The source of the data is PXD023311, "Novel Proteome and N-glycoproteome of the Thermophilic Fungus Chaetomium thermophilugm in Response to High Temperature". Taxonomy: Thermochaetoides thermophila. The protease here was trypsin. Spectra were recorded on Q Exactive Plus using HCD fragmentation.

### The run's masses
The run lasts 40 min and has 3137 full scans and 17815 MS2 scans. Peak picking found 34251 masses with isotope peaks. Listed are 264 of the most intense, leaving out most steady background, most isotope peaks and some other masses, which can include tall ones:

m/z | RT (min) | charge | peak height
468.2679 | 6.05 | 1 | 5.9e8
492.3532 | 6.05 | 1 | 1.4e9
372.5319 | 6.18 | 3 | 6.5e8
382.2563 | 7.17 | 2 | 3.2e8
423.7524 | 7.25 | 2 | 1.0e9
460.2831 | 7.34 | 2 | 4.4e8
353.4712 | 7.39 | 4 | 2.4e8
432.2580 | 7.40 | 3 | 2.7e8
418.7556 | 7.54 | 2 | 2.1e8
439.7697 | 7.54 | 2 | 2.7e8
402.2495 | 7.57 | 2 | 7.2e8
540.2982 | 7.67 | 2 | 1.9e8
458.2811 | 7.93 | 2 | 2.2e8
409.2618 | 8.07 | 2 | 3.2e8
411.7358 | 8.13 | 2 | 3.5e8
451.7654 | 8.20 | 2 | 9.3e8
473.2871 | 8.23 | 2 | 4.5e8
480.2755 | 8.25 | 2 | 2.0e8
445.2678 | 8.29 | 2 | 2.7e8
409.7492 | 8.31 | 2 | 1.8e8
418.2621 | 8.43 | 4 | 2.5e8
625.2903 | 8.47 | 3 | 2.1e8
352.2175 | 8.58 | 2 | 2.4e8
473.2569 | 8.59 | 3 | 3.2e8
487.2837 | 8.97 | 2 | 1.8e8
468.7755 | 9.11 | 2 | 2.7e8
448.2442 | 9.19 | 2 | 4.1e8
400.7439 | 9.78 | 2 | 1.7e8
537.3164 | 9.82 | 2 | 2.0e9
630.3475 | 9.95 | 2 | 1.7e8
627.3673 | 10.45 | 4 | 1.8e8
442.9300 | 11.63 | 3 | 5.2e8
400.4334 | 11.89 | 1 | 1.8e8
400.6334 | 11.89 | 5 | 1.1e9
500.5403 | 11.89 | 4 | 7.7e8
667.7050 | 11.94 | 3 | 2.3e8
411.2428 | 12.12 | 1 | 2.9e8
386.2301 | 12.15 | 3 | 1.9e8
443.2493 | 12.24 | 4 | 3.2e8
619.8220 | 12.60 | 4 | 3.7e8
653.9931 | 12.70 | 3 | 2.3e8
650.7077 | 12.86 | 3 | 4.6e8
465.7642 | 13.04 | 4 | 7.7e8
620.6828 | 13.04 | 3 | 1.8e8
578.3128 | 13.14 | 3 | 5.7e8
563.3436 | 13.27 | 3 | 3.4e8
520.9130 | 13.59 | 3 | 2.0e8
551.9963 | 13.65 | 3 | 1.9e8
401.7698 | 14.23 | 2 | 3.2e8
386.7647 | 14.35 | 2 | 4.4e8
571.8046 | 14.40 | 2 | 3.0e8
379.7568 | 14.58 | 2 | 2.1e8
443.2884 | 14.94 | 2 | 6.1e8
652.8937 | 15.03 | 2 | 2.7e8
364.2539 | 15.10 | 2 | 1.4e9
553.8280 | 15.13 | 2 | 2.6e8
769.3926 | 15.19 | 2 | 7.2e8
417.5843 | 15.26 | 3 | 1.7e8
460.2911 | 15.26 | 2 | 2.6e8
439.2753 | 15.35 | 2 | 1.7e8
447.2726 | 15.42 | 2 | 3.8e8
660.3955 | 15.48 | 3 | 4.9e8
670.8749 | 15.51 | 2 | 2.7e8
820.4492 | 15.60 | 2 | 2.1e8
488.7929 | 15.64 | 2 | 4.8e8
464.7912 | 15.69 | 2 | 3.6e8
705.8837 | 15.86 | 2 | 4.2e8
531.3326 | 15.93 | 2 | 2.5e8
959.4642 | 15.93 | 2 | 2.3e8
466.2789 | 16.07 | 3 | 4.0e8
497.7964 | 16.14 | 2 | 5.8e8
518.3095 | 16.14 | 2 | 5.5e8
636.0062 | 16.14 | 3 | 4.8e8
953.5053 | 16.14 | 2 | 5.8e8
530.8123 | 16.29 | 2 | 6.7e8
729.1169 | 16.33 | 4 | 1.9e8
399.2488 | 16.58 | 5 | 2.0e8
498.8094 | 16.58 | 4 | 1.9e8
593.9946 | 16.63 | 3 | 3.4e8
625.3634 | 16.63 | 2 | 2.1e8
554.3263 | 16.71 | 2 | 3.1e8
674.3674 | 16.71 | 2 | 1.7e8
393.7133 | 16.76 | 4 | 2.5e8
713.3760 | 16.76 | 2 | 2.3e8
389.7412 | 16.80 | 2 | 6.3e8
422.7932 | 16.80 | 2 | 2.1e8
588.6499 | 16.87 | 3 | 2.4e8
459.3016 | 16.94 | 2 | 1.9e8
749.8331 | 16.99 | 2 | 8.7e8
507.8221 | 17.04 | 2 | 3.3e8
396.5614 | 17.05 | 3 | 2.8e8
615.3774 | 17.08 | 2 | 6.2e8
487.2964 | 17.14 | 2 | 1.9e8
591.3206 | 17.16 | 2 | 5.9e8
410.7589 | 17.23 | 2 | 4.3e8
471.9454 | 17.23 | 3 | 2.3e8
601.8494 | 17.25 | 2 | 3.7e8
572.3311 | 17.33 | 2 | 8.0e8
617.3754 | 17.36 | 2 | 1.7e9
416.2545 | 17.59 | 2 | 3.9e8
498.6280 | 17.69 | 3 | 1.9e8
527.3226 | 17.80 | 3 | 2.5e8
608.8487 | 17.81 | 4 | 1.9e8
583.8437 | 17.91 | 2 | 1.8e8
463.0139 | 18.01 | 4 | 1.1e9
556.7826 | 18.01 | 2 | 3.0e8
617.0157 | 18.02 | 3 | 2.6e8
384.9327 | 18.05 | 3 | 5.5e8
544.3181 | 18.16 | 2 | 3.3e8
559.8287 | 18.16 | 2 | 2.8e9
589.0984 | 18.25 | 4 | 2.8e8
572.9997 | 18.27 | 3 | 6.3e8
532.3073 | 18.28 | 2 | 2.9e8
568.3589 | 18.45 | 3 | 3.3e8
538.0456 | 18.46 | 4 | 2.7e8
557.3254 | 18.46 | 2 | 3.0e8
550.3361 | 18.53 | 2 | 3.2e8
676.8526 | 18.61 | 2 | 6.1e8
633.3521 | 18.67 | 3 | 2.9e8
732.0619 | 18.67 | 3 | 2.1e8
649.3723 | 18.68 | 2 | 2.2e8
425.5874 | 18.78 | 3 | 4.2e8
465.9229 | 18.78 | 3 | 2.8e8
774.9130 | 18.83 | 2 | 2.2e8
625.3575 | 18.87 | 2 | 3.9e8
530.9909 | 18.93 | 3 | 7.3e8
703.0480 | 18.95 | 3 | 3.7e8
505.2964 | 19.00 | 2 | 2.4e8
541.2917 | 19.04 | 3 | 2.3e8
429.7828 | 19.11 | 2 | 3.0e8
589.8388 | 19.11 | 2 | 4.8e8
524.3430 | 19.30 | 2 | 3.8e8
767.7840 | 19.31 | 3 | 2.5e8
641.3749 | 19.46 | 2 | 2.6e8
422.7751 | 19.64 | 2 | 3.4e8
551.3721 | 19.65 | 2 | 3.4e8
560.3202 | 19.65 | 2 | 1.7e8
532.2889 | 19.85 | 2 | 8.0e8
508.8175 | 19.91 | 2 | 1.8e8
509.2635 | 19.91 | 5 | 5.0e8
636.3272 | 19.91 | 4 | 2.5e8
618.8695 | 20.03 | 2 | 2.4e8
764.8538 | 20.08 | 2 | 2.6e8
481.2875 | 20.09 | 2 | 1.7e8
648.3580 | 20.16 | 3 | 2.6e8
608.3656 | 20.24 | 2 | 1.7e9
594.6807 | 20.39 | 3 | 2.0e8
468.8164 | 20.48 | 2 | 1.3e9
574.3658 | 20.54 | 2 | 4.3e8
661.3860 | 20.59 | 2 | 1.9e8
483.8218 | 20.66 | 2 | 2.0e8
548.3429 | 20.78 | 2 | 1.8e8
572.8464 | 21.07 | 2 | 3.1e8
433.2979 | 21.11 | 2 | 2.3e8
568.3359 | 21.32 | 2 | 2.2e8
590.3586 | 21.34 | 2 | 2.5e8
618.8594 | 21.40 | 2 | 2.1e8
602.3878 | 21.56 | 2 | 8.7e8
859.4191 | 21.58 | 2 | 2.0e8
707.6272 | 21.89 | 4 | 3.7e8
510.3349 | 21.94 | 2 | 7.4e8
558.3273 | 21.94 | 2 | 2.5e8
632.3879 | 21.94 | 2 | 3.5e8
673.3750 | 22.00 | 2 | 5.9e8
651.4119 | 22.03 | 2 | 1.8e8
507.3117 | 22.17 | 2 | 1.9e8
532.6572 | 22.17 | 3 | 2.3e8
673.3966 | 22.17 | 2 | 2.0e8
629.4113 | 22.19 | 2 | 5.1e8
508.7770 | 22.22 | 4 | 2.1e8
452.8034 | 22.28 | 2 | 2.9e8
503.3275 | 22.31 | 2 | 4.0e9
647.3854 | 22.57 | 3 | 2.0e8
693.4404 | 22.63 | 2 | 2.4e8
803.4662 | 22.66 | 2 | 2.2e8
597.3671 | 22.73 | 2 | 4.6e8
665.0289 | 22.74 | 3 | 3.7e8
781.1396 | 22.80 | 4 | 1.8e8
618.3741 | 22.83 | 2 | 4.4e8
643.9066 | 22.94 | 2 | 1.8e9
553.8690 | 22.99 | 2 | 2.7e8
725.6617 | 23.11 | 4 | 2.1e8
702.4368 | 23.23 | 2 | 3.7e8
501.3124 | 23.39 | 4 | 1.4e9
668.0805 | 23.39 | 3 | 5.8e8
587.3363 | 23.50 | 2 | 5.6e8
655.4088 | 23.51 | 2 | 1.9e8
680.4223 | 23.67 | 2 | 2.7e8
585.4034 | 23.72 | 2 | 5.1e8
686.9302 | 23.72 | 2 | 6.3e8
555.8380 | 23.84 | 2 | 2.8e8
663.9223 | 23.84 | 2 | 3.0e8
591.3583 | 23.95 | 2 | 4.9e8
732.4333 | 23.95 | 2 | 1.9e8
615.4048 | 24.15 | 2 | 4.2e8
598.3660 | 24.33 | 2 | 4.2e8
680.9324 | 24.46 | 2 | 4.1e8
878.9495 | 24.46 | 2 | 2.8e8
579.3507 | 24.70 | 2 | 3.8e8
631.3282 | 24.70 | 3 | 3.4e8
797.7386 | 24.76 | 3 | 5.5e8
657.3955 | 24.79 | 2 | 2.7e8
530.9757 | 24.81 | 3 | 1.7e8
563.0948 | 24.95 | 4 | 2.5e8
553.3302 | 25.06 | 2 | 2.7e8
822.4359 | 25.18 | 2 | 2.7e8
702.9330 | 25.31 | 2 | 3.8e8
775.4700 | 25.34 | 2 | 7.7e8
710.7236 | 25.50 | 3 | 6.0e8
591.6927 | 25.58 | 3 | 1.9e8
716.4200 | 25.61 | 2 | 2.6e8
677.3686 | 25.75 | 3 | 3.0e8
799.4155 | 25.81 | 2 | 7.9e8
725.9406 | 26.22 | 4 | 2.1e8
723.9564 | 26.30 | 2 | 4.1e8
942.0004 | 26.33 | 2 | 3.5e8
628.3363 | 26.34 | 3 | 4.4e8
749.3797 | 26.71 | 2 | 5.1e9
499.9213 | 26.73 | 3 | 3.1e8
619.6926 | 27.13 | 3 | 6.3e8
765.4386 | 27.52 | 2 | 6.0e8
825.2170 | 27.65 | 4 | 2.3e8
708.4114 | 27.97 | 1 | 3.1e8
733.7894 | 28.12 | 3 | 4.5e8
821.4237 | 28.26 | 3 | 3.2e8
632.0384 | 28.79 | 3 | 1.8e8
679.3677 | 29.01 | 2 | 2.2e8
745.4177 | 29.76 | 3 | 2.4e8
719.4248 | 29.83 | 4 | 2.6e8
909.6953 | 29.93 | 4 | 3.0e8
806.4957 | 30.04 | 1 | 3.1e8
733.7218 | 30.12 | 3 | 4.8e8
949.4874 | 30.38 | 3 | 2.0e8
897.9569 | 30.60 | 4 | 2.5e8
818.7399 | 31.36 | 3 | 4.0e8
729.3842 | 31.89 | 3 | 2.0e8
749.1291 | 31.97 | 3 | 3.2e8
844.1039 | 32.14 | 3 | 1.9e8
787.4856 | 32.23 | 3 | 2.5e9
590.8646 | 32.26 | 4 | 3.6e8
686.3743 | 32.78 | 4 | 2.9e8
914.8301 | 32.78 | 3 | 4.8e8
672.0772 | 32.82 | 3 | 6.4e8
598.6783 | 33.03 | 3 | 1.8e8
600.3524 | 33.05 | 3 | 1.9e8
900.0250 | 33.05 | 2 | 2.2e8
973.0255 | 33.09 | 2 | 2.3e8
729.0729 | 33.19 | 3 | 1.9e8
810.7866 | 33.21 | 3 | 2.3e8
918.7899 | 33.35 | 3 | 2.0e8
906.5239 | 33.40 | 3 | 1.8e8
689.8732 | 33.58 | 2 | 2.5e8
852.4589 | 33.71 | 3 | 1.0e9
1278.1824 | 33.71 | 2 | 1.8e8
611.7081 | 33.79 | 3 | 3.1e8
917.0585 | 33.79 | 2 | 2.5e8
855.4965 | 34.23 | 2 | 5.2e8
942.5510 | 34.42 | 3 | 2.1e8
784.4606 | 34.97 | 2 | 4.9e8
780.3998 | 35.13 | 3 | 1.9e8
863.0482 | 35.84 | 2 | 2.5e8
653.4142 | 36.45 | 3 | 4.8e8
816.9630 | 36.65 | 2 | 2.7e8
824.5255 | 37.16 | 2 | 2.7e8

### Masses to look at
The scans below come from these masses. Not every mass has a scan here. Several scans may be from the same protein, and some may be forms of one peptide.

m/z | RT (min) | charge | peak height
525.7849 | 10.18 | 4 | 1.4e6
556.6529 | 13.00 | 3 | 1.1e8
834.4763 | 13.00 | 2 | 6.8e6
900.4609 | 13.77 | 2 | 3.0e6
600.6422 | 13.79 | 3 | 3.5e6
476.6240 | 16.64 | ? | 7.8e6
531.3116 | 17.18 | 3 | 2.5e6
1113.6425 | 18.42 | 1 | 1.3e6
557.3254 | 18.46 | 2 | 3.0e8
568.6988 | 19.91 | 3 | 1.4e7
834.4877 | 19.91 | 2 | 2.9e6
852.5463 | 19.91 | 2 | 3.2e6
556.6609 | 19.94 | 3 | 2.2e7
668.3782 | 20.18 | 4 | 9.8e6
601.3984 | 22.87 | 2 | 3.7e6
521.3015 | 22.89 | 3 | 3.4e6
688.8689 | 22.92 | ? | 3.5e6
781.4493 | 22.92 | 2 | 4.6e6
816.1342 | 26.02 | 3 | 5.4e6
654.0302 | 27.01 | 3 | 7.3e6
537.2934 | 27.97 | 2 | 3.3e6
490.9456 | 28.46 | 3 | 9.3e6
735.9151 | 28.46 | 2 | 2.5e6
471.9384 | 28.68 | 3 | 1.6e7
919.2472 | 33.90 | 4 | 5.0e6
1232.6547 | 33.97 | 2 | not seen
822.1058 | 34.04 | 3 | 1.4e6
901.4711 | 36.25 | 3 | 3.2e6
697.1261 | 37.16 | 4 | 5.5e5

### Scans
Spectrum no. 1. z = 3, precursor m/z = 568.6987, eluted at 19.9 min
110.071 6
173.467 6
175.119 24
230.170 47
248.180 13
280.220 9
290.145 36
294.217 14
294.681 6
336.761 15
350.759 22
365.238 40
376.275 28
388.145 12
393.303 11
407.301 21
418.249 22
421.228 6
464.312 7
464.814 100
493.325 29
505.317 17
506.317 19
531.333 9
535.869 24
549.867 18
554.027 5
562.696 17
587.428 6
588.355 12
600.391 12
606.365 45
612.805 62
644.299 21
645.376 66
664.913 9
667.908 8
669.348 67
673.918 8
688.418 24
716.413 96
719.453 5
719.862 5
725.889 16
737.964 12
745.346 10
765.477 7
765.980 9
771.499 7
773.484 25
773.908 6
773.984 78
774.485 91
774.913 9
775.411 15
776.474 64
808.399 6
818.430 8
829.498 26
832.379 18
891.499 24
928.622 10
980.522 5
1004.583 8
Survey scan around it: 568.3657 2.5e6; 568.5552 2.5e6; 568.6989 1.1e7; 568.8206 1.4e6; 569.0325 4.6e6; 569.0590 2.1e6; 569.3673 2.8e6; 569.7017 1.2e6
Likeliest peptide: (tmt)-K(tmt)IIDGITEK(tmt)
Match confidence: near certain
Source protein: mitochondrial processing peptidase (CTHT_0055060, G0SBW8, Chaetomium thermophilum)
Peak labels:
whole tag: 230.170
b1++: 294.217
y3-H2O++: 294.681
b2++: 350.759
y1: 376.275
b3++: 407.301
b4++: 464.814
b5++: 493.325
y2: 505.317
b6++: 549.867
prec-H2O+++: 562.696
b1: 587.428
y3-H2O: 588.355
b7++: 600.391
y3: 606.365
b8++: 664.913
y4: 719.453
y5: 776.474
y6: 891.499
b4: 928.622
y7: 1004.583

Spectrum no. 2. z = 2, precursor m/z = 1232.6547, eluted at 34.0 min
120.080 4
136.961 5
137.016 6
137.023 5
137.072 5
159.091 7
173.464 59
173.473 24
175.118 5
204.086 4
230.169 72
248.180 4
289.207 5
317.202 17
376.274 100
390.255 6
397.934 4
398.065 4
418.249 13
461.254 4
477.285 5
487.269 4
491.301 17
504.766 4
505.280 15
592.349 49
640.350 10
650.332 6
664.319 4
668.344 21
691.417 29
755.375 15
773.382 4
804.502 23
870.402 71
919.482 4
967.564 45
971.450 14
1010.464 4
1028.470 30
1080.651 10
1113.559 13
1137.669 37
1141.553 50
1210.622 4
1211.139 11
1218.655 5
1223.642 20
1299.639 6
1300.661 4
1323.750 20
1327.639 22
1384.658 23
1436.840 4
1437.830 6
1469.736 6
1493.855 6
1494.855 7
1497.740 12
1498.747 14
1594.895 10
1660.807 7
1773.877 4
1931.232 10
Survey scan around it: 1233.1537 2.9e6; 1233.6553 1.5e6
Likeliest peptide: (tmt)-STSYSDTGLWGIYLVTDK(tmt)
Match confidence: near certain
Source protein: mitochondrial processing peptidase (CTHT_0055060, G0SBW8, Chaetomium thermophilum)
Peak labels:
W immonium: 159.091
whole tag: 230.169
a1: 289.207
b1: 317.202
y1: 376.274
a2: 390.255
b2: 418.249
a3: 477.285
b3-H2O: 487.269
y2: 491.301
b3: 505.280
y3: 592.349
a4: 640.350
b4-H2O: 650.332
b4: 668.344
y4: 691.417
b5: 755.375
y5: 804.502
b6: 870.402
y6: 967.564
b7: 971.450
b8-H2O: 1010.464
b8: 1028.470
y7: 1080.651
a9: 1113.559
y8: 1137.669
b9: 1141.553
prec-H2O++: 1223.642
a10: 1299.639
y9: 1323.750
b10: 1327.639
b11: 1384.658
y10: 1436.840
a12: 1469.736
y11: 1493.855
y11 M+1: 1494.855
b12: 1497.740
b12 M+1: 1498.747
y12: 1594.895
b13: 1660.807
b14: 1773.877

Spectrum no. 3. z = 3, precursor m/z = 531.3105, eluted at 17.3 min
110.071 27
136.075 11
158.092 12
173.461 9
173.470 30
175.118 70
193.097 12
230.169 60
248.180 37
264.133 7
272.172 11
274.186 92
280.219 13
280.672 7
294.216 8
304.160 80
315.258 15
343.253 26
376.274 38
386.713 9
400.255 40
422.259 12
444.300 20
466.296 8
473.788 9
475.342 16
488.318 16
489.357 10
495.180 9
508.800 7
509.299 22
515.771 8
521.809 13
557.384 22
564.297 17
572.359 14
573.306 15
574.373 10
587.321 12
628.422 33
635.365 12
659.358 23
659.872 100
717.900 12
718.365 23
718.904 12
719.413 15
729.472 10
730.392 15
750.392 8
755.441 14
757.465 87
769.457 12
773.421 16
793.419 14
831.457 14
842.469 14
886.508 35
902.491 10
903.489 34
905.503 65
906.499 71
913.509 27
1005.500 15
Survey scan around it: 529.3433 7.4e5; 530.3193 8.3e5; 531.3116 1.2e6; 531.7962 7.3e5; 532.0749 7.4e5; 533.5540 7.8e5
Likeliest peptide: (tmt)-K(tmt)PDFIGSDVR
Match confidence: near certain
Source protein: mitochondrial processing peptidase (CTHT_0055060, G0SBW8, Chaetomium thermophilum)
Peak labels:
y1-NH3: 158.092
y1: 175.118
whole tag: 230.169
y2: 274.186
b1++: 294.216
b3++: 400.255
b4++: 473.788
b8++: 659.872
y7: 793.419
y9: 1005.500

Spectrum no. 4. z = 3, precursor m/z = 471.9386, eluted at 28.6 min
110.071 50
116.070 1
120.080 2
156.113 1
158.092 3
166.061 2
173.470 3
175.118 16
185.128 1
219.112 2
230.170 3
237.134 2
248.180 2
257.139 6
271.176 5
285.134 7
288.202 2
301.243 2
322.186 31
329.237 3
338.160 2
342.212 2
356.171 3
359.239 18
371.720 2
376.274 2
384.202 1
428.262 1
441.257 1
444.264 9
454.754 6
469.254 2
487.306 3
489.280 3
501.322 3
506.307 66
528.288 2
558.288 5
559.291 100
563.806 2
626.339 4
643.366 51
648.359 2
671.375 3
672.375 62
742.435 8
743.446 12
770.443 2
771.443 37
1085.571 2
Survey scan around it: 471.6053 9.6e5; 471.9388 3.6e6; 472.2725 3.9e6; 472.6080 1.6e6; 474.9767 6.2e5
Likeliest peptide: (tmt)-VDDLVHFALR
Match confidence: near certain
Source protein: mitochondrial processing peptidase (CTHT_0055060, G0SBW8, Chaetomium thermophilum)
Peak labels:
H immonium: 110.071
F immonium: 120.080
y1-NH3: 158.092
y1: 175.118
AL internal: 185.128
FA internal: 219.112
whole tag: 230.170
VH internal: 237.134
HF-CO internal: 257.139
y2-NH3: 271.176
HF internal: 285.134
y2: 288.202
a1: 301.243
y5++: 322.186
b1: 329.237
y3-NH3: 342.212
HFA internal: 356.171
y3: 359.239
y6++: 371.720
VHF internal: 384.202
y7++: 428.262
b2: 444.264
b6++: 454.754
HFAL internal: 469.254
y4-NH3: 489.280
y4: 506.307
b7++: 528.288
b3: 559.291
b8++: 563.806
y5-NH3: 626.339
y5: 643.366
b4: 672.375
y6: 742.435
a5: 743.446
b5: 771.443
y9: 1085.571

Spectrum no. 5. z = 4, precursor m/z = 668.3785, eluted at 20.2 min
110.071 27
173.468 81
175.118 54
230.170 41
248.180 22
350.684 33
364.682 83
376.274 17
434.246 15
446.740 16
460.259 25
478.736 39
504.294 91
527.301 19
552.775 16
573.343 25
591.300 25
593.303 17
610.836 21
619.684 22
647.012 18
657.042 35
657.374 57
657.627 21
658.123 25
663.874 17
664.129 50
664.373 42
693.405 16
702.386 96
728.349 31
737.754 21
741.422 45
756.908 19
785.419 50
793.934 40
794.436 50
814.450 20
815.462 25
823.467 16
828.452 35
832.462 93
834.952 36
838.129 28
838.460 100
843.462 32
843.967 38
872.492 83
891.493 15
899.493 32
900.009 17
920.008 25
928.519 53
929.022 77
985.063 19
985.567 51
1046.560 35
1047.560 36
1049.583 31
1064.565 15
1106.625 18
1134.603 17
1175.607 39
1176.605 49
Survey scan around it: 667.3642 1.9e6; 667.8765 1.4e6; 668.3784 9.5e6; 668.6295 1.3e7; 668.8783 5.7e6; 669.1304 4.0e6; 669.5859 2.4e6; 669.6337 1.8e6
Likeliest peptide: (tmt)-TEIEIGIVGGPRPDGK(tmt)PGTYR
Match confidence: near certain
Source protein: Proteasome alpha-type subunits domain-containing protein (CTHT_0063920, G0SEJ0, Chaetomium thermophilum)
Peak labels:
y1: 175.118
whole tag: 230.170
b2: 460.259
y7++: 504.294
b3: 573.343
y5: 593.303
y17+++: 657.042
y17+++ M+1: 657.374
prec-H2O++++: 663.874
prec-NH3++++: 664.129
prec-NH3++++ M+1: 664.373
b16+++: 693.405
b4: 702.386
y19+++: 737.754
y12-NH3++: 756.908
y13-NH3++: 785.419
y13++: 793.934
y13++ M+1: 794.436
b5: 815.462
b14++: 832.462
y14-NH3++: 834.952
y14++: 843.462
y14++ M+1: 843.967
b6: 872.492
y15-NH3++: 891.493
y15++: 900.009
y16-NH3++: 920.008
y16++: 928.519
y16++ M+1: 929.022
y17++: 985.063
b7: 985.567
y18++: 1049.583

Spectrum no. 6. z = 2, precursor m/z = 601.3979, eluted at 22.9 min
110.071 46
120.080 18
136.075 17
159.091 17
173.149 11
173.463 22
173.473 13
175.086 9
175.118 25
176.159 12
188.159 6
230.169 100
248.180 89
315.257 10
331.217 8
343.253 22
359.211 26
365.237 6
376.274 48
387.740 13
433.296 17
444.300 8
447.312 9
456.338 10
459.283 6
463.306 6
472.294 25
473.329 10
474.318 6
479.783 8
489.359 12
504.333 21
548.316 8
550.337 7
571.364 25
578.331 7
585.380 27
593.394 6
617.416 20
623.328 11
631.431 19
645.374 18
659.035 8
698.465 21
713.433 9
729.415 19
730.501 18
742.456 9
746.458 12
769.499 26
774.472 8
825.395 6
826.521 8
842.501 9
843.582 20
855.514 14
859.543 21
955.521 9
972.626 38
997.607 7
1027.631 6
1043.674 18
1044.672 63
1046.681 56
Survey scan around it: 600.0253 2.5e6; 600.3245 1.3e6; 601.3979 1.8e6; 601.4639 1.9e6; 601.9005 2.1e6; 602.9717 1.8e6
Likeliest peptide: (tmt)-IIDAAIK(tmt)
Match confidence: near certain
Source protein: J domain-containing protein (CTHT_0042190, G0SAG4, Chaetomium thermophilum)
Peak labels:
whole tag: 230.169
a1: 315.257
b1: 343.253
y1: 376.274
b2: 456.338
y2: 489.359
b3: 571.364
y4: 631.431
b5: 713.433
y5: 746.458
b6: 826.521
y6: 859.543

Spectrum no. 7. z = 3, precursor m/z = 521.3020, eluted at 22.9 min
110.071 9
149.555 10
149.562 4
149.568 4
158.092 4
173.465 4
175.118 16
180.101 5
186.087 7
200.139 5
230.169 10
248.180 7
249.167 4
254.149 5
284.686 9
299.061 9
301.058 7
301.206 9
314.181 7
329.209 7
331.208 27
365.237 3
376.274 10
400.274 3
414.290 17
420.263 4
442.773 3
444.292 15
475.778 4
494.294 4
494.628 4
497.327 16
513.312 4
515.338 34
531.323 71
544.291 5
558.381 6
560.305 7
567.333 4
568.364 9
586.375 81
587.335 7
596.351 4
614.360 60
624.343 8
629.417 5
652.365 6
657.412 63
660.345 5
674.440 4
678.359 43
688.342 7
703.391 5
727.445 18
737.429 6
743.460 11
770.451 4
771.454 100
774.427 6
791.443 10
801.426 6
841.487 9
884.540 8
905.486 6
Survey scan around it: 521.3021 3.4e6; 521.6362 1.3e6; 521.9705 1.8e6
Likeliest peptide: (tmt)-AITAANIM(ox)SIGVR
Match confidence: near certain
Source protein: Proteasome alpha-type subunits domain-containing protein (CTHT_0063920, G0SEJ0, Chaetomium thermophilum)
Peak labels:
y1-NH3: 158.092
y1: 175.118
AN internal: 186.087
whole tag: 230.169
b1: 301.206
y3-NH3: 314.181
y3: 331.208
b2: 414.290
y4: 444.292
b3-H2O: 497.327
y5-H2O: 513.312
b3: 515.338
y5: 531.323
a4: 558.381
b4-H2O: 568.364
b4: 586.375
y6-CH4SO: 614.360
a5: 629.417
b5: 657.412
y6-H2O: 660.345
y6: 678.359
y7-CH4SO: 727.445
a6: 743.460
b6: 771.454
y7: 791.443
y8-CH4SO: 841.487
b7: 884.540
y8: 905.486

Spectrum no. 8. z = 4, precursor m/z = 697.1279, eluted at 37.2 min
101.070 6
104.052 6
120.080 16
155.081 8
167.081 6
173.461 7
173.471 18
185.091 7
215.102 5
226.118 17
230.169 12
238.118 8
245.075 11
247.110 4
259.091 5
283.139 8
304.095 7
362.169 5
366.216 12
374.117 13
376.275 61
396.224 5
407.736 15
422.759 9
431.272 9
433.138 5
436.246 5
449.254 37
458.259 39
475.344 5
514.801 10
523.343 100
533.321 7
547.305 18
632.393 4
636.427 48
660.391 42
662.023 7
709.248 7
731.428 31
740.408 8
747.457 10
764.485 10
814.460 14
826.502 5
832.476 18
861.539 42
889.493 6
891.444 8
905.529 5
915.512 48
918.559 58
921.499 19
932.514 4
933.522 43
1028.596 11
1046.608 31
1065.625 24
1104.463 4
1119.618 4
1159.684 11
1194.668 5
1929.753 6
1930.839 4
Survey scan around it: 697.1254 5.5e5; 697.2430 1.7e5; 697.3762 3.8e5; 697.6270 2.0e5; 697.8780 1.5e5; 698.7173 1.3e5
Likeliest peptide: (tmt)-PYGIATTLIGMDEEFGPQLFK(tmt)
Match confidence: near certain
Source protein: Proteasome alpha-type subunits domain-containing protein (CTHT_0063920, G0SEJ0, Chaetomium thermophilum)
Peak labels:
Q immonium: 101.070
M immonium: 104.052
F immonium: 120.080
GP internal: 155.081
PQ internal: 226.118
whole tag: 230.169
DE internal: 245.075
EE internal: 259.091
GPQ internal: 283.139
GMD internal: 304.095
DEE internal: 374.117
y1: 376.275
GPQL internal: 396.224
y5-NH3++: 422.759
y5++: 431.272
GMDE internal: 433.138
y2: 523.343
y7++: 533.321
b3: 547.305
a4: 632.393
y3: 636.427
b4: 660.391
b5: 731.428
y4-NH3: 747.457
y4: 764.485
b6-H2O: 814.460
b6: 832.476
y5: 861.539
a7: 905.529
b7-H2O: 915.512
y6: 918.559
b7: 933.522
b8-H2O: 1028.596
b8: 1046.608
y7: 1065.625
b9: 1159.684
y8: 1194.668

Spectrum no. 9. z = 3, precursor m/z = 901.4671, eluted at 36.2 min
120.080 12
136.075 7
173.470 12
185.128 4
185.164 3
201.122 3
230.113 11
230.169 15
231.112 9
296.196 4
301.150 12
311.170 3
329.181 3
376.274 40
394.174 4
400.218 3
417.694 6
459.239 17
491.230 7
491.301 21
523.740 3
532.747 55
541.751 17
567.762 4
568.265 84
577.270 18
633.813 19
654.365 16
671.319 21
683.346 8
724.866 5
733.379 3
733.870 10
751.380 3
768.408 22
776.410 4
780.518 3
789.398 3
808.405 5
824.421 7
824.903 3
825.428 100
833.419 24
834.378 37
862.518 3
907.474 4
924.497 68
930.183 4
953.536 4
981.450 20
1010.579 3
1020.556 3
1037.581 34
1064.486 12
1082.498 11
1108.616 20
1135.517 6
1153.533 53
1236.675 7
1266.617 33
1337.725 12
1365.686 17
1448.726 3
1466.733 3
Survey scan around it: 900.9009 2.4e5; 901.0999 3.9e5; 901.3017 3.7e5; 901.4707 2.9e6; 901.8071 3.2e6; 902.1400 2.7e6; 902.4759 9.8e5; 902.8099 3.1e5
Likeliest peptide: (tmt)-NDPDYFTALVTQAIVGNYDK(tmt)
Match confidence: very likely
Source protein: mitochondrial processing peptidase (CTHT_0055060, G0SBW8, Chaetomium thermophilum)
Peak labels:
F immonium: 120.080
Y immonium: 136.075
AL internal: 185.128
VT internal: 201.122
TQ internal: 230.113
whole tag: 230.169
TQA internal: 301.150
VTQ-H2O internal: 311.170
VTQ internal: 329.181
y1: 376.274
VTQA internal: 400.218
b2: 459.239
y2: 491.301
y3: 654.365
b4: 671.319
y4-NH3: 751.380
y4: 768.408
y5-NH3: 808.405
y5: 825.428
b5: 834.378
y6-NH3: 907.474
y6: 924.497
b6: 981.450
y7-NH3: 1020.556
y7: 1037.581
b7-H2O: 1064.486
b7: 1082.498
y8: 1108.616
b8-H2O: 1135.517
b8: 1153.533
y9: 1236.675
b9: 1266.617
y10: 1337.725
b10: 1365.686
b11-H2O: 1448.726
b11: 1466.733

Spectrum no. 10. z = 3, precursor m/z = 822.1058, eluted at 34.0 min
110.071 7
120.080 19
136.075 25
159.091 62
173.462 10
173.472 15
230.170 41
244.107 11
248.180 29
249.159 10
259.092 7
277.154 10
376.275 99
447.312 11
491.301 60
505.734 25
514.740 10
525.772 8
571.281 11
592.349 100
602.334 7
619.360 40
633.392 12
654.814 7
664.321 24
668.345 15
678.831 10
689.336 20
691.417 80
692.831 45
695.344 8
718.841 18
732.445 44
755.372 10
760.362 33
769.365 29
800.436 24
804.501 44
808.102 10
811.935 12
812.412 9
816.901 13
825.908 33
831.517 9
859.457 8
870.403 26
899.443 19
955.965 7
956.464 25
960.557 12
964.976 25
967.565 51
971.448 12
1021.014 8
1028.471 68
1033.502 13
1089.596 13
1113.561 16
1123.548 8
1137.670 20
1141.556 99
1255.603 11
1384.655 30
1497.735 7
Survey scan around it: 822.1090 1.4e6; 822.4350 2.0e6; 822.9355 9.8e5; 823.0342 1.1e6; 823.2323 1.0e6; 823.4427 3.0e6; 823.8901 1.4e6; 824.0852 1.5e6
The same neutral mass as scan 2, in a different charge state and at about the same time. The peaks in common include that scan's b12, y1, y2, y3, y4, y5, y6 and y8.
Likeliest peptide: (tmt)-STSYSDTGLWGIYLVTDK(tmt)
Match confidence: near certain
Source protein: mitochondrial processing peptidase (CTHT_0055060, G0SBW8, Chaetomium thermophilum)
Peak labels:
Y immonium: 136.075
W immonium: 159.091
whole tag: 230.170
WG internal: 244.107
IY-CO internal: 249.159
IY internal: 277.154
y1: 376.275
y2: 491.301
y3: 592.349
b4: 668.345
y4: 691.417
b5: 755.372
y5: 804.501
b6: 870.403
y6: 967.565
b7: 971.448
b8: 1028.471
a9: 1113.561
b9-H2O: 1123.548
y8: 1137.670
b9: 1141.556
b11: 1384.655
b12: 1497.735

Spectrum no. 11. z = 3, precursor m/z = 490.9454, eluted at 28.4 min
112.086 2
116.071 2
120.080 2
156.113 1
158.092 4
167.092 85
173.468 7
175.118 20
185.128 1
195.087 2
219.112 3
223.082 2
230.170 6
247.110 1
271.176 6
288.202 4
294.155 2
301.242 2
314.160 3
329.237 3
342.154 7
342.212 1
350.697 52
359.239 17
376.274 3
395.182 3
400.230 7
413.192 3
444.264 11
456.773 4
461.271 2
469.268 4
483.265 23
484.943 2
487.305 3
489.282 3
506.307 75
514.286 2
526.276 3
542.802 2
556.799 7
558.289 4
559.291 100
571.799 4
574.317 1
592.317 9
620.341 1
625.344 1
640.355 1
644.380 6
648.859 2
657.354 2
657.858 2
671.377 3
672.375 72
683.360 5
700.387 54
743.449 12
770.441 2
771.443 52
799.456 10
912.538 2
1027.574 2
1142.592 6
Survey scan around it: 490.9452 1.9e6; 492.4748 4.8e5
Against scan 4, this peptide measures about 57.02 Da heavier. Recurring here: that scan's b2, b3, b4, b5, y1, y2, y3 and y4. Moved by the same mass, divided by the ion's charge: scan 4's b6++ to 483.265, b7++ to 556.799, b8++ to 592.317, y5 to 700.387, y5++ to 350.697.
Likeliest peptide: (tmt)-VDDLVH(cam)FALR
Match confidence: very likely
Source protein: mitochondrial processing peptidase (CTHT_0055060, G0SBW8, Chaetomium thermophilum)
Peak labels:
R-NH3 immonium: 112.086
F immonium: 120.080
y1-NH3: 158.092
y1: 175.118
AL internal: 185.128
FA internal: 219.112
whole tag: 230.170
y2-NH3: 271.176
y2: 288.202
VH(cam) internal: 294.155
a1: 301.242
H(cam)F-CO internal: 314.160
b1: 329.237
H(cam)F internal: 342.154
y3-NH3: 342.212
y5++: 350.697
y3: 359.239
y6++: 400.230
H(cam)FA internal: 413.192
b2: 444.264
y7++: 456.773
b6++: 483.265
prec-H2O+++: 484.943
y4-NH3: 489.282
y4: 506.307
y8++: 514.286
H(cam)FAL internal: 526.276
b7++: 556.799
b3: 559.291
y9++: 571.799
b8++: 592.317
a4: 644.380
b9++: 648.859
b4: 672.375
y5-NH3: 683.360
y5: 700.387
a5: 743.449
b5: 771.443
y6: 799.456
y7: 912.538
y8: 1027.574
y9: 1142.592

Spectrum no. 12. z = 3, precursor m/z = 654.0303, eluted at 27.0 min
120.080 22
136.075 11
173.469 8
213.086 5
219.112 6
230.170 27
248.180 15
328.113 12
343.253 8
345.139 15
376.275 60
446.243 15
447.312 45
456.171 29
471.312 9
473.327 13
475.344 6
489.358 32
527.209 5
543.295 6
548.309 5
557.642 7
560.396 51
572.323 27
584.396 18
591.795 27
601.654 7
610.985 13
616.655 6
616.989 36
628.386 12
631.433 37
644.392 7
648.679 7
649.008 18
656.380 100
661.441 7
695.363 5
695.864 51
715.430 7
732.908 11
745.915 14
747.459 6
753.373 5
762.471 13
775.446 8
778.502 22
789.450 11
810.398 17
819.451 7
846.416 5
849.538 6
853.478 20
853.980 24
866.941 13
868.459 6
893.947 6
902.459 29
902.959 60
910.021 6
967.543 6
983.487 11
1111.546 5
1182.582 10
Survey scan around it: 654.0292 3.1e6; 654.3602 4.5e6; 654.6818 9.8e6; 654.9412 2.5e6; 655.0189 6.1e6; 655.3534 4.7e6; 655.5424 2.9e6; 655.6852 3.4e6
Likeliest peptide: (tmt)-TDPLPDDQAFAAIK(tmt)
Match confidence: near certain
Source protein: NADP-dependent oxidoreductase domain-containing protein (CTHT_0067010, G0SGN7, Chaetomium thermophilum)
Peak labels:
F immonium: 120.080
whole tag: 230.170
PDD internal: 328.113
y1: 376.275
b2: 446.243
PDDQ internal: 456.171
y2: 489.358
PDDQA internal: 527.209
b3: 543.295
y3: 560.396
a4: 628.386
y4: 631.433
b4: 656.380
y5: 778.502
y6: 849.538
b6: 868.459
b7: 983.487
b8: 1111.546
b9: 1182.582

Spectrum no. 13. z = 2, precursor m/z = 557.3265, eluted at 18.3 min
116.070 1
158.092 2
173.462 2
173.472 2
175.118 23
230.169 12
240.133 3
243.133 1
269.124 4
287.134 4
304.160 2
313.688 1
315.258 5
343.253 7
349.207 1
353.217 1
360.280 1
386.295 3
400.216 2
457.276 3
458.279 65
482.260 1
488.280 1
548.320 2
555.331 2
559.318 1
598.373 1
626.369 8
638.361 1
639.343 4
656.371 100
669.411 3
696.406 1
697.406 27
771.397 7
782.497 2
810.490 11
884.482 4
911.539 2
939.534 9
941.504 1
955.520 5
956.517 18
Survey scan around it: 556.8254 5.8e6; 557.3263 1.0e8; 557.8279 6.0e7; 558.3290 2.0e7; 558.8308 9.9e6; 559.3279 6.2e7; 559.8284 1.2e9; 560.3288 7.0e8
Likeliest peptide: (tmt)-LDPAAIER
Match confidence: near certain
Source protein: mitochondrial processing peptidase (CTHT_0055060, G0SBW8, Chaetomium thermophilum)
Peak labels:
y1-NH3: 158.092
y1: 175.118
whole tag: 230.169
PAA internal: 240.133
IE internal: 243.133
y2-NH3: 287.134
y2: 304.160
a1: 315.258
b1: 343.253
PAAI internal: 353.217
y3-NH3: 400.216
b2: 458.279
PAAIE internal: 482.260
y4: 488.280
prec-H2O++: 548.320
b3: 555.331
y5: 559.318
a4: 598.373
b4: 626.369
y6-H2O: 638.361
y6-NH3: 639.343
y6: 656.371
a5: 669.411
b5: 697.406
y7: 771.397
a6: 782.497
b6: 810.490
a7: 911.539
b7: 939.534

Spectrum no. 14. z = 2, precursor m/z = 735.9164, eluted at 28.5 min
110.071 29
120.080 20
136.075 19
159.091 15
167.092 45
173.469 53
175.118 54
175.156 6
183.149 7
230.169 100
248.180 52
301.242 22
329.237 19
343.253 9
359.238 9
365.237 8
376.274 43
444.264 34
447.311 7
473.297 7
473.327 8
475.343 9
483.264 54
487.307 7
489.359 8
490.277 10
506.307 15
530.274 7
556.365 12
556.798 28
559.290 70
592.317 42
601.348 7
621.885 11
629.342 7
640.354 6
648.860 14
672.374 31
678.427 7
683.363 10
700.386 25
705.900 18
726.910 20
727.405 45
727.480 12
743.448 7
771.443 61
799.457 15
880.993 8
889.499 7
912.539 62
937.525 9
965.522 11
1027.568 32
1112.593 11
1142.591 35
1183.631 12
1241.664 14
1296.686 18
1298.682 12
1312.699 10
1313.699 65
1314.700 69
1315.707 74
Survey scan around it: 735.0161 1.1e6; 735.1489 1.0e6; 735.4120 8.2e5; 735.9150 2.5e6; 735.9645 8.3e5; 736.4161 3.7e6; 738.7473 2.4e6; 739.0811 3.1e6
Same neutral mass as scan 11, in a different charge state and at about the same time. Recurring here: scan 11's y1, y3, y4, y5, y6, y7, y8 and y9.
Likeliest peptide: (tmt)-VDDLVH(cam)FALR
Match confidence: very likely
Source protein: mitochondrial processing peptidase (CTHT_0055060, G0SBW8, Chaetomium thermophilum)
Peak labels:
H immonium: 110.071
F immonium: 120.080
y1: 175.118
whole tag: 230.169
a1: 301.242
b1: 329.237
y3: 359.238
b2: 444.264
b6++: 483.264
y4: 506.307
b7++: 556.798
b3: 559.290
b8++: 592.317
b9++: 648.860
b4: 672.374
y5-NH3: 683.363
y5: 700.386
prec-H2O++: 726.910
prec-NH3++: 727.405
a5: 743.448
b5: 771.443
y6: 799.457
y7: 912.539
a6: 937.525
b6: 965.522
y8: 1027.568
b7: 1112.593
y9: 1142.591
b8: 1183.631

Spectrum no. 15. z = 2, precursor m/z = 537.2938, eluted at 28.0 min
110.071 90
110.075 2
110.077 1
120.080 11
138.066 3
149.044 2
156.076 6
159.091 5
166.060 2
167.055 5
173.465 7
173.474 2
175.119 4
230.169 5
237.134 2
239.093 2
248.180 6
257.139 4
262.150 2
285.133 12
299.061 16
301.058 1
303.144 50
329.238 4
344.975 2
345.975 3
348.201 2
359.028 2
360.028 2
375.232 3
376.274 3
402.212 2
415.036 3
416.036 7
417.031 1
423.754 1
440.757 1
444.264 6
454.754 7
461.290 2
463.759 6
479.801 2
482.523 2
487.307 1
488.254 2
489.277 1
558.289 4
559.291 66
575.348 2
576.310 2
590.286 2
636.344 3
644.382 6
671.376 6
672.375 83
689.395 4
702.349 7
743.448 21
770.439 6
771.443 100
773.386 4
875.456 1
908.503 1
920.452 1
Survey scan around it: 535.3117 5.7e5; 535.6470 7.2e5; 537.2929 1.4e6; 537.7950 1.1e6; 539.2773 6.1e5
Against scan 4, this peptide measures about 340.22 Da lighter. Shared peaks include scan 4's b1, b2, b3, b4, b5 and b6++. Shifted by that mass: scan 4's y5 to 303.144 (y2 here), y6 to 402.212 (y3 here).
Likeliest peptide: (tmt)-VDDLVHF
Match confidence: very likely
Source protein: mitochondrial processing peptidase (CTHT_0055060, G0SBW8, Chaetomium thermophilum)
Peak labels:
H immonium: 110.071
F immonium: 120.080
whole tag: 230.169
VH internal: 237.134
y2-H2O: 285.133
y2: 303.144
b1: 329.238
y3: 402.212
b2: 444.264
b6++: 454.754
b3: 559.291
a4: 644.382
b4: 672.375
a5: 743.448
b5: 771.443
b6: 908.503

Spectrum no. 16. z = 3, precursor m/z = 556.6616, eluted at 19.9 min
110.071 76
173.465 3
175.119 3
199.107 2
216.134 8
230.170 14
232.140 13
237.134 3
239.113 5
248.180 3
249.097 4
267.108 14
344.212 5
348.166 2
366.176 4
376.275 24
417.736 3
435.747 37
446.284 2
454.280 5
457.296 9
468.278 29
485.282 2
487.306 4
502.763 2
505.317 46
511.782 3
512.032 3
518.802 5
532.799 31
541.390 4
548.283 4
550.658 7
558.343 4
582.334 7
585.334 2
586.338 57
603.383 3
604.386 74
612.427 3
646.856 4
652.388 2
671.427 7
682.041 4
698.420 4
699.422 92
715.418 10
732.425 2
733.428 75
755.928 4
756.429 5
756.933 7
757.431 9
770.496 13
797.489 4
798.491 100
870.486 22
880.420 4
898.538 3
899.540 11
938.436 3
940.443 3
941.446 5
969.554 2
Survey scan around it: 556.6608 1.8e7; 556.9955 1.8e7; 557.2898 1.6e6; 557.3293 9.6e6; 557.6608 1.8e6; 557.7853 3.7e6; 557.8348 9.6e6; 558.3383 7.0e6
Likeliest peptide: (tmt)-NLELVHEVEK(tmt)
Match confidence: near certain
Source protein: NADP-dependent oxidoreductase domain-containing protein (CTHT_0067010, G0SGN7, Chaetomium thermophilum)
Peak labels:
H immonium: 110.071
whole tag: 230.170
VH internal: 237.134
HE-CO internal: 239.113
HE-H2O internal: 249.097
HE internal: 267.108
b1: 344.212
VHE-H2O internal: 348.166
VHE internal: 366.176
y1: 376.275
y5++: 435.747
b2: 457.296
b6++: 468.278
y6++: 485.282
y2-H2O: 487.306
y2: 505.317
b7++: 532.799
prec-H2O+++: 550.658
a3: 558.343
b8++: 582.334
b3: 586.338
y3: 604.386
b9++: 646.856
a4: 671.427
b4: 699.422
y4-H2O: 715.418
y4: 733.428
a5: 770.496
b5: 798.491
y5: 870.486
y6: 969.554

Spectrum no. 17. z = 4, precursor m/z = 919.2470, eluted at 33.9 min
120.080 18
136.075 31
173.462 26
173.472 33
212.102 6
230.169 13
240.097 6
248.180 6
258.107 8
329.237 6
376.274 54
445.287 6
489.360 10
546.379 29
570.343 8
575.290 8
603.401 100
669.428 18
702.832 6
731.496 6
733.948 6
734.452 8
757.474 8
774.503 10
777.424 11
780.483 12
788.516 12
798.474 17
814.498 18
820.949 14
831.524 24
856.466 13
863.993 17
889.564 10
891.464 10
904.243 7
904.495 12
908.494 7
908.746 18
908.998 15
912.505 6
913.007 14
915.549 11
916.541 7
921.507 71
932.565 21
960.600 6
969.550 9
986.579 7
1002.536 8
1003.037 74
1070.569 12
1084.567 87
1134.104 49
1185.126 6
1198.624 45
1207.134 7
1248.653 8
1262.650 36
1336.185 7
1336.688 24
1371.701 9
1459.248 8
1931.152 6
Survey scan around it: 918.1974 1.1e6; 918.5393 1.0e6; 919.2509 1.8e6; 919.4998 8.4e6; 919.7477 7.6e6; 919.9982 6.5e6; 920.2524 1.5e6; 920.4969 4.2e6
Likeliest peptide: no peptide assigned

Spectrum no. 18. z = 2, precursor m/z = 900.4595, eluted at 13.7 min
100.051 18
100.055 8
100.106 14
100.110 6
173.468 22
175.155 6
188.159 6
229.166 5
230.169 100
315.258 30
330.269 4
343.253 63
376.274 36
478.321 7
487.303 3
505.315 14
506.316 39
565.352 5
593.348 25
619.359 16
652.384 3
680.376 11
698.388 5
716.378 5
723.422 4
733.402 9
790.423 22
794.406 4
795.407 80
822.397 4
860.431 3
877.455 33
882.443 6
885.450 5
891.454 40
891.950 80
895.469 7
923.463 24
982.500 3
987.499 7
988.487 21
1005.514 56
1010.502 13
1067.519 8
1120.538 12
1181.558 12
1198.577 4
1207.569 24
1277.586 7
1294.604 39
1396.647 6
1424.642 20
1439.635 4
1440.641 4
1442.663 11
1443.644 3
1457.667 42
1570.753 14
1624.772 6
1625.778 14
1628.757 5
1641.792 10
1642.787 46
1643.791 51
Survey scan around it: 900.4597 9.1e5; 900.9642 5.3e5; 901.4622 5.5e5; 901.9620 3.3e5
Likeliest peptide: (tmt)-LYSSDQSGNNEK(tmt)
Match confidence: near certain
Source protein: Uncharacterized protein (CTHT_0015440, G0S1Z9, Chaetomium thermophilum)
Peak labels:
whole tag: 230.169
a1: 315.258
b1: 343.253
y1: 376.274
a2: 478.321
y2-H2O: 487.303
y2: 505.315
b2: 506.316
a3: 565.352
b3: 593.348
y3: 619.359
a4: 652.384
b4: 680.376
y4-NH3: 716.378
y4: 733.402
y5: 790.423
b5: 795.407
y6-NH3: 860.431
y6: 877.455
prec-H2O++: 891.454
prec-NH3++: 891.950
a6: 895.469
b6: 923.463
a7: 982.500
y7-H2O: 987.499
y7-NH3: 988.487
y7: 1005.514
b7: 1010.502
b8: 1067.519
y8: 1120.538
b9: 1181.558
y9: 1207.569
b10-H2O: 1277.586
y10: 1294.604
a11: 1396.647
b11: 1424.642
y11-NH3: 1440.641
y11: 1457.667

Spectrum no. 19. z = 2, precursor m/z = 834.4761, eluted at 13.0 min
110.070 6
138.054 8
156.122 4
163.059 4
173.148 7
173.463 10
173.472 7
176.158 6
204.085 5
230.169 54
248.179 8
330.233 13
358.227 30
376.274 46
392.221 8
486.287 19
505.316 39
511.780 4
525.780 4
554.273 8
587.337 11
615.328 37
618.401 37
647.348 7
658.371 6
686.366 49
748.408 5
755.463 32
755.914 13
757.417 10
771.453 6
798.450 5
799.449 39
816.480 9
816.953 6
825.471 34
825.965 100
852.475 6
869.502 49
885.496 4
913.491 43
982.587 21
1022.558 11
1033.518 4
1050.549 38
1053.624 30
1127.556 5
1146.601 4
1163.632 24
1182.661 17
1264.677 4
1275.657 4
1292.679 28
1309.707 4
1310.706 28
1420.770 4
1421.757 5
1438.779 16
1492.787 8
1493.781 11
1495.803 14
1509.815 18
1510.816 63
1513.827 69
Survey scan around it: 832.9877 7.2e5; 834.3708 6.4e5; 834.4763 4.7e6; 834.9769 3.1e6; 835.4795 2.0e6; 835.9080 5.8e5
Likeliest peptide: (tmt)-QQEAINHLEK(tmt)
Match confidence: near certain
Source protein: Proteasome alpha-type subunits domain-containing protein (CTHT_0063920, G0SEJ0, Chaetomium thermophilum)
Peak labels:
H immonium: 110.070
whole tag: 230.169
a1: 330.233
b1: 358.227
y1: 376.274
b2: 486.287
y2: 505.316
b7++: 525.780
a3: 587.337
b3: 615.328
y3: 618.401
y9-NH3++: 647.348
a4: 658.371
b4: 686.366
y4: 755.463
a5: 771.453
b5: 799.449
prec-H2O++: 825.471
prec-NH3++: 825.965
y5-NH3: 852.475
y5: 869.502
a6: 885.496
b6: 913.491
y6: 982.587
a7: 1022.558
b7-NH3: 1033.518
b7: 1050.549
y7: 1053.624
b8-NH3: 1146.601
b8: 1163.632
y8: 1182.661
a9: 1264.677
b9-NH3: 1275.657
b9: 1292.679

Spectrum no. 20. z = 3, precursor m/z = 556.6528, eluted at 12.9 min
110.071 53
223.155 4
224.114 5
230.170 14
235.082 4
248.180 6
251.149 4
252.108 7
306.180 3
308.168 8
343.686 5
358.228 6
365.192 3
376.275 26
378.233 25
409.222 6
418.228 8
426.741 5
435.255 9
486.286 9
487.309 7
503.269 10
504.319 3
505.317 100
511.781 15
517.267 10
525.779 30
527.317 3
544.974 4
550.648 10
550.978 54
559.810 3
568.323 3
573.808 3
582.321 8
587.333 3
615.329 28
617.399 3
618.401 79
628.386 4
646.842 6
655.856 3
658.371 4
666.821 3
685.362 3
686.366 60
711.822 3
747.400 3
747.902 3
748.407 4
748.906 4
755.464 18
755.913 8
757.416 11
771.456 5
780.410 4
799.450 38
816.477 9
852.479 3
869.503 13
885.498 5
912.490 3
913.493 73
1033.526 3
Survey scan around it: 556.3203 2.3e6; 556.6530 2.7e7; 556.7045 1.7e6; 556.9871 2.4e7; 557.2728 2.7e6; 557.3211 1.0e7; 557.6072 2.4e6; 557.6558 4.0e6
Same neutral mass as scan 19, in a different charge state and at about the same time. Shared peaks include that scan's b5, b6, b7++, y1, y2, y3, y4 and y5.
Likeliest peptide: (tmt)-QQEAINHLEK(tmt)
Match confidence: near certain
Source protein: Proteasome alpha-type subunits domain-containing protein (CTHT_0063920, G0SEJ0, Chaetomium thermophilum)
Peak labels:
H immonium: 110.071
HL-CO internal: 223.155
NH-CO internal: 224.114
whole tag: 230.170
HL internal: 251.149
NH internal: 252.108
b1: 358.228
INH internal: 365.192
y1: 376.275
y4++: 378.233
y5-NH3++: 426.741
y5++: 435.255
b2: 486.286
y2-H2O: 487.309
y2: 505.317
b7-NH3++: 517.267
b7++: 525.779
y7++: 527.317
prec-H2O+++: 550.648
prec-NH3+++: 550.978
b8-NH3++: 573.808
b8++: 582.321
a3: 587.333
b3: 615.329
y3: 618.401
b9++: 646.842
a4: 658.371
b4: 686.366
y4: 755.464
a5: 771.456
b5: 799.450
y5-NH3: 852.479
y5: 869.503
a6: 885.498
b6: 913.493
b7-NH3: 1033.526

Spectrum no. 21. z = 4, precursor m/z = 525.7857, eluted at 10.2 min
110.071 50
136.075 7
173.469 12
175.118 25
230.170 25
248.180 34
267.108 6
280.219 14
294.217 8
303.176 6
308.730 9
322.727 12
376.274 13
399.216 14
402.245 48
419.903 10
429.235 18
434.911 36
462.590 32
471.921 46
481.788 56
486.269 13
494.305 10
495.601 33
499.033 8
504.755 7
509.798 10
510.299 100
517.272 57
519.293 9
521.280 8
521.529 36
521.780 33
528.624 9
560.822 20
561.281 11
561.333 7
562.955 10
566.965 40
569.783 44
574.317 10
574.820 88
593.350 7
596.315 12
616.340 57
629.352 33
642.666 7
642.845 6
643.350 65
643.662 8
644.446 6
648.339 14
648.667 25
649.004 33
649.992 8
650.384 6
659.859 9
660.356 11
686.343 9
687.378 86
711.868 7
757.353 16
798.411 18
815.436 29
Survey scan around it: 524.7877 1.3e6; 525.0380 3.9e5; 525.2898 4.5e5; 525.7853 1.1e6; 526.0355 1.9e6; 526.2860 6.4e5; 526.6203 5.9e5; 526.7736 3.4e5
Likeliest peptide: (tmt)-K(tmt)PYDE(cam)HQAVDVQR
Match confidence: toss-up
Competing matches: (tmt)-K(tmt)PYD(cam)EHQAVDVQR, long shot; (tmt)-K(tmt)PYDEH(cam)QAVDVQR, long shot
Too few site-determining ions to place the modification firmly.
Source protein: HMG box domain-containing protein (CTHT_0009550, G0S0C7, Chaetomium thermophilum), if the peptide is right
Peak labels, taking the likeliest candidate:
H immonium: 110.071
Y immonium: 136.075
y1: 175.118
whole tag: 230.170
b1++: 294.217
y2: 303.176
y7-H2O++: 399.216
y3: 402.245
b6+++: 429.235
b7+++: 471.921
b4++: 481.788
b8+++: 495.601
y4: 517.272
prec-H2O++++: 521.280
prec-NH3++++: 521.529
prec-NH3++++ M+1: 521.780
b9+++: 528.624
b10+++: 566.965
y9++: 569.783
b5++: 574.820
y5: 616.340
b6++: 643.350
y6: 687.378
y12++: 757.353
y7-NH3: 798.411
y7: 815.436

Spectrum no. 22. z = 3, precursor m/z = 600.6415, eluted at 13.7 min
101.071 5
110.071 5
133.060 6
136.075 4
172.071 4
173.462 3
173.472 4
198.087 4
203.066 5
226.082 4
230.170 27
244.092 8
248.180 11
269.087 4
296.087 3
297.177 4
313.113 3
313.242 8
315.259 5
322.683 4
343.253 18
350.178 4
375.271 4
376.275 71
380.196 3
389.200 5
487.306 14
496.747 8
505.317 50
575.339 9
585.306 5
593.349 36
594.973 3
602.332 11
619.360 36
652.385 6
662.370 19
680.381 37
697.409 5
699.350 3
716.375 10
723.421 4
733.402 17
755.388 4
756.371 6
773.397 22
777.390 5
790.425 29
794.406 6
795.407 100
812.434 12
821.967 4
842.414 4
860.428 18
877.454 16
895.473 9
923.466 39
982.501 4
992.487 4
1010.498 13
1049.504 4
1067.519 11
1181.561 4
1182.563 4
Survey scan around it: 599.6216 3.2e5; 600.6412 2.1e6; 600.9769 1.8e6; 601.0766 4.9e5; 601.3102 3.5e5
The same neutral mass as scan 18, at another charge and at about the same time. Recurring here: scan 18's b8, b9, y1, y2, y3, y4, y5 and y6.
Likeliest peptide: (tmt)-LYSSDQSGNNEK(tmt)
Match confidence: near certain
Source protein: Uncharacterized protein (CTHT_0015440, G0S1Z9, Chaetomium thermophilum)
Peak labels:
Q immonium: 101.071
Y immonium: 136.075
GN internal: 172.071
SD internal: 203.066
whole tag: 230.170
DQ internal: 244.092
a1: 315.259
b1: 343.253
y1: 376.275
y2-H2O: 487.306
y2: 505.317
b3-H2O: 575.339
b3: 593.349
prec-NH3+++: 594.973
y3-NH3: 602.332
y3: 619.360
a4: 652.385
b4-H2O: 662.370
b4: 680.381
y4-NH3: 716.375
y4: 733.402
y5-NH3: 773.397
b5-H2O: 777.390
y5: 790.425
b5: 795.407
y6-NH3: 860.428
y6: 877.454
a6: 895.473
b6: 923.466
a7: 982.501
b7-H2O: 992.487
b7: 1010.498
b8-H2O: 1049.504
b8: 1067.519
b9: 1181.561
b9 M+1: 1182.563

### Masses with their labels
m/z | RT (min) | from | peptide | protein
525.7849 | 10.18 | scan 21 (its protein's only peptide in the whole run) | (tmt)-K(tmt)PYDE(cam)HQAVDVQR (only a guess) | HMG box domain-containing protein (G0S0C7), if the peptide is right (rests on one peptide)
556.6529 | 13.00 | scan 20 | (tmt)-QQEAINHLEK(tmt) | Proteasome alpha-type subunits domain-containing protein (G0SEJ0)
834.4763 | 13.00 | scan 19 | (tmt)-QQEAINHLEK(tmt) | Proteasome alpha-type subunits domain-containing protein (G0SEJ0)
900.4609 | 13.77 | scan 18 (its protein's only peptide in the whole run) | (tmt)-LYSSDQSGNNEK(tmt) | Uncharacterized protein (G0S1Z9) (rests on one peptide)
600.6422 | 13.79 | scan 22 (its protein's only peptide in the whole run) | (tmt)-LYSSDQSGNNEK(tmt) | Uncharacterized protein (G0S1Z9) (rests on one peptide)
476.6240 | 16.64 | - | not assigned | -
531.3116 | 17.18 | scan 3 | (tmt)-K(tmt)PDFIGSDVR | mitochondrial processing peptidase (G0SBW8)
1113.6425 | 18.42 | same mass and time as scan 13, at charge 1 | (tmt)-LDPAAIER | mitochondrial processing peptidase (G0SBW8)
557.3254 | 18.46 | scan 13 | (tmt)-LDPAAIER | mitochondrial processing peptidase (G0SBW8)
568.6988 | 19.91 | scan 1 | (tmt)-K(tmt)IIDGITEK(tmt) | mitochondrial processing peptidase (G0SBW8)
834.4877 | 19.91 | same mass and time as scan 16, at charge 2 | (tmt)-NLELVHEVEK(tmt) | NADP-dependent oxidoreductase domain-containing protein (G0SGN7)
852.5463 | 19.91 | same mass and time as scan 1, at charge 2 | (tmt)-K(tmt)IIDGITEK(tmt) | mitochondrial processing peptidase (G0SBW8)
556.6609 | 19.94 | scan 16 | (tmt)-NLELVHEVEK(tmt) | NADP-dependent oxidoreductase domain-containing protein (G0SGN7)
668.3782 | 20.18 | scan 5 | (tmt)-TEIEIGIVGGPRPDGK(tmt)PGTYR | Proteasome alpha-type subunits domain-containing protein (G0SEJ0)
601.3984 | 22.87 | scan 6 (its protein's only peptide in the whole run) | (tmt)-IIDAAIK(tmt) | J domain-containing protein (G0SAG4) (rests on one peptide)
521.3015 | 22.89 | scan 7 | (tmt)-AITAANIM(ox)SIGVR | Proteasome alpha-type subunits domain-containing protein (G0SEJ0)
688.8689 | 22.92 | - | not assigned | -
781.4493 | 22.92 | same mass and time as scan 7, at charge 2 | (tmt)-AITAANIM(ox)SIGVR | Proteasome alpha-type subunits domain-containing protein (G0SEJ0)
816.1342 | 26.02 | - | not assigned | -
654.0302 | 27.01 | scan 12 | (tmt)-TDPLPDDQAFAAIK(tmt) | NADP-dependent oxidoreductase domain-containing protein (G0SGN7)
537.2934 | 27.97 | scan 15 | (tmt)-VDDLVHF | mitochondrial processing peptidase (G0SBW8)
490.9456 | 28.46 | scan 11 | (tmt)-VDDLVH(cam)FALR | mitochondrial processing peptidase (G0SBW8)
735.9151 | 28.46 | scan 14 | (tmt)-VDDLVH(cam)FALR | mitochondrial processing peptidase (G0SBW8)
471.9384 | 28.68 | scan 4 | (tmt)-VDDLVHFALR | mitochondrial processing peptidase (G0SBW8)
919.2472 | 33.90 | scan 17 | not assigned | -
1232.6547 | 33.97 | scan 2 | (tmt)-STSYSDTGLWGIYLVTDK(tmt) | mitochondrial processing peptidase (G0SBW8)
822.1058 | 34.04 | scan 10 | (tmt)-STSYSDTGLWGIYLVTDK(tmt) | mitochondrial processing peptidase (G0SBW8)
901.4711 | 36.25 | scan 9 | (tmt)-NDPDYFTALVTQAIVGNYDK(tmt) | mitochondrial processing peptidase (G0SBW8)
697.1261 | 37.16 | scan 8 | (tmt)-PYGIATTLIGMDEEFGPQLFK(tmt) | Proteasome alpha-type subunits domain-containing protein (G0SEJ0)

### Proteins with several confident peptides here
- Scans 1, 2, 3, 4, 9, 10, 11, 13, 14 and 15: 7 peptides of mitochondrial processing peptidase (CTHT_0055060, G0SBW8, Chaetomium thermophilum). These scans cover residues 187-194, 300-309, 330-349, 378-395, 399-408 and 465-473 of its 513 residues.
- Scans 5, 7, 8, 19 and 20: 4 peptides of Proteasome alpha-type subunits domain-containing protein (CTHT_0063920, G0SEJ0, Chaetomium thermophilum). These scans cover residues 29-41, 131-151, 170-179 and 213-233 of its 254 residues.
- Scans 12 and 16: 2 peptides of NADP-dependent oxidoreductase domain-containing protein (CTHT_0067010, G0SGN7, Chaetomium thermophilum). These scans cover residues 24-37 and 240-249 of its 333 residues.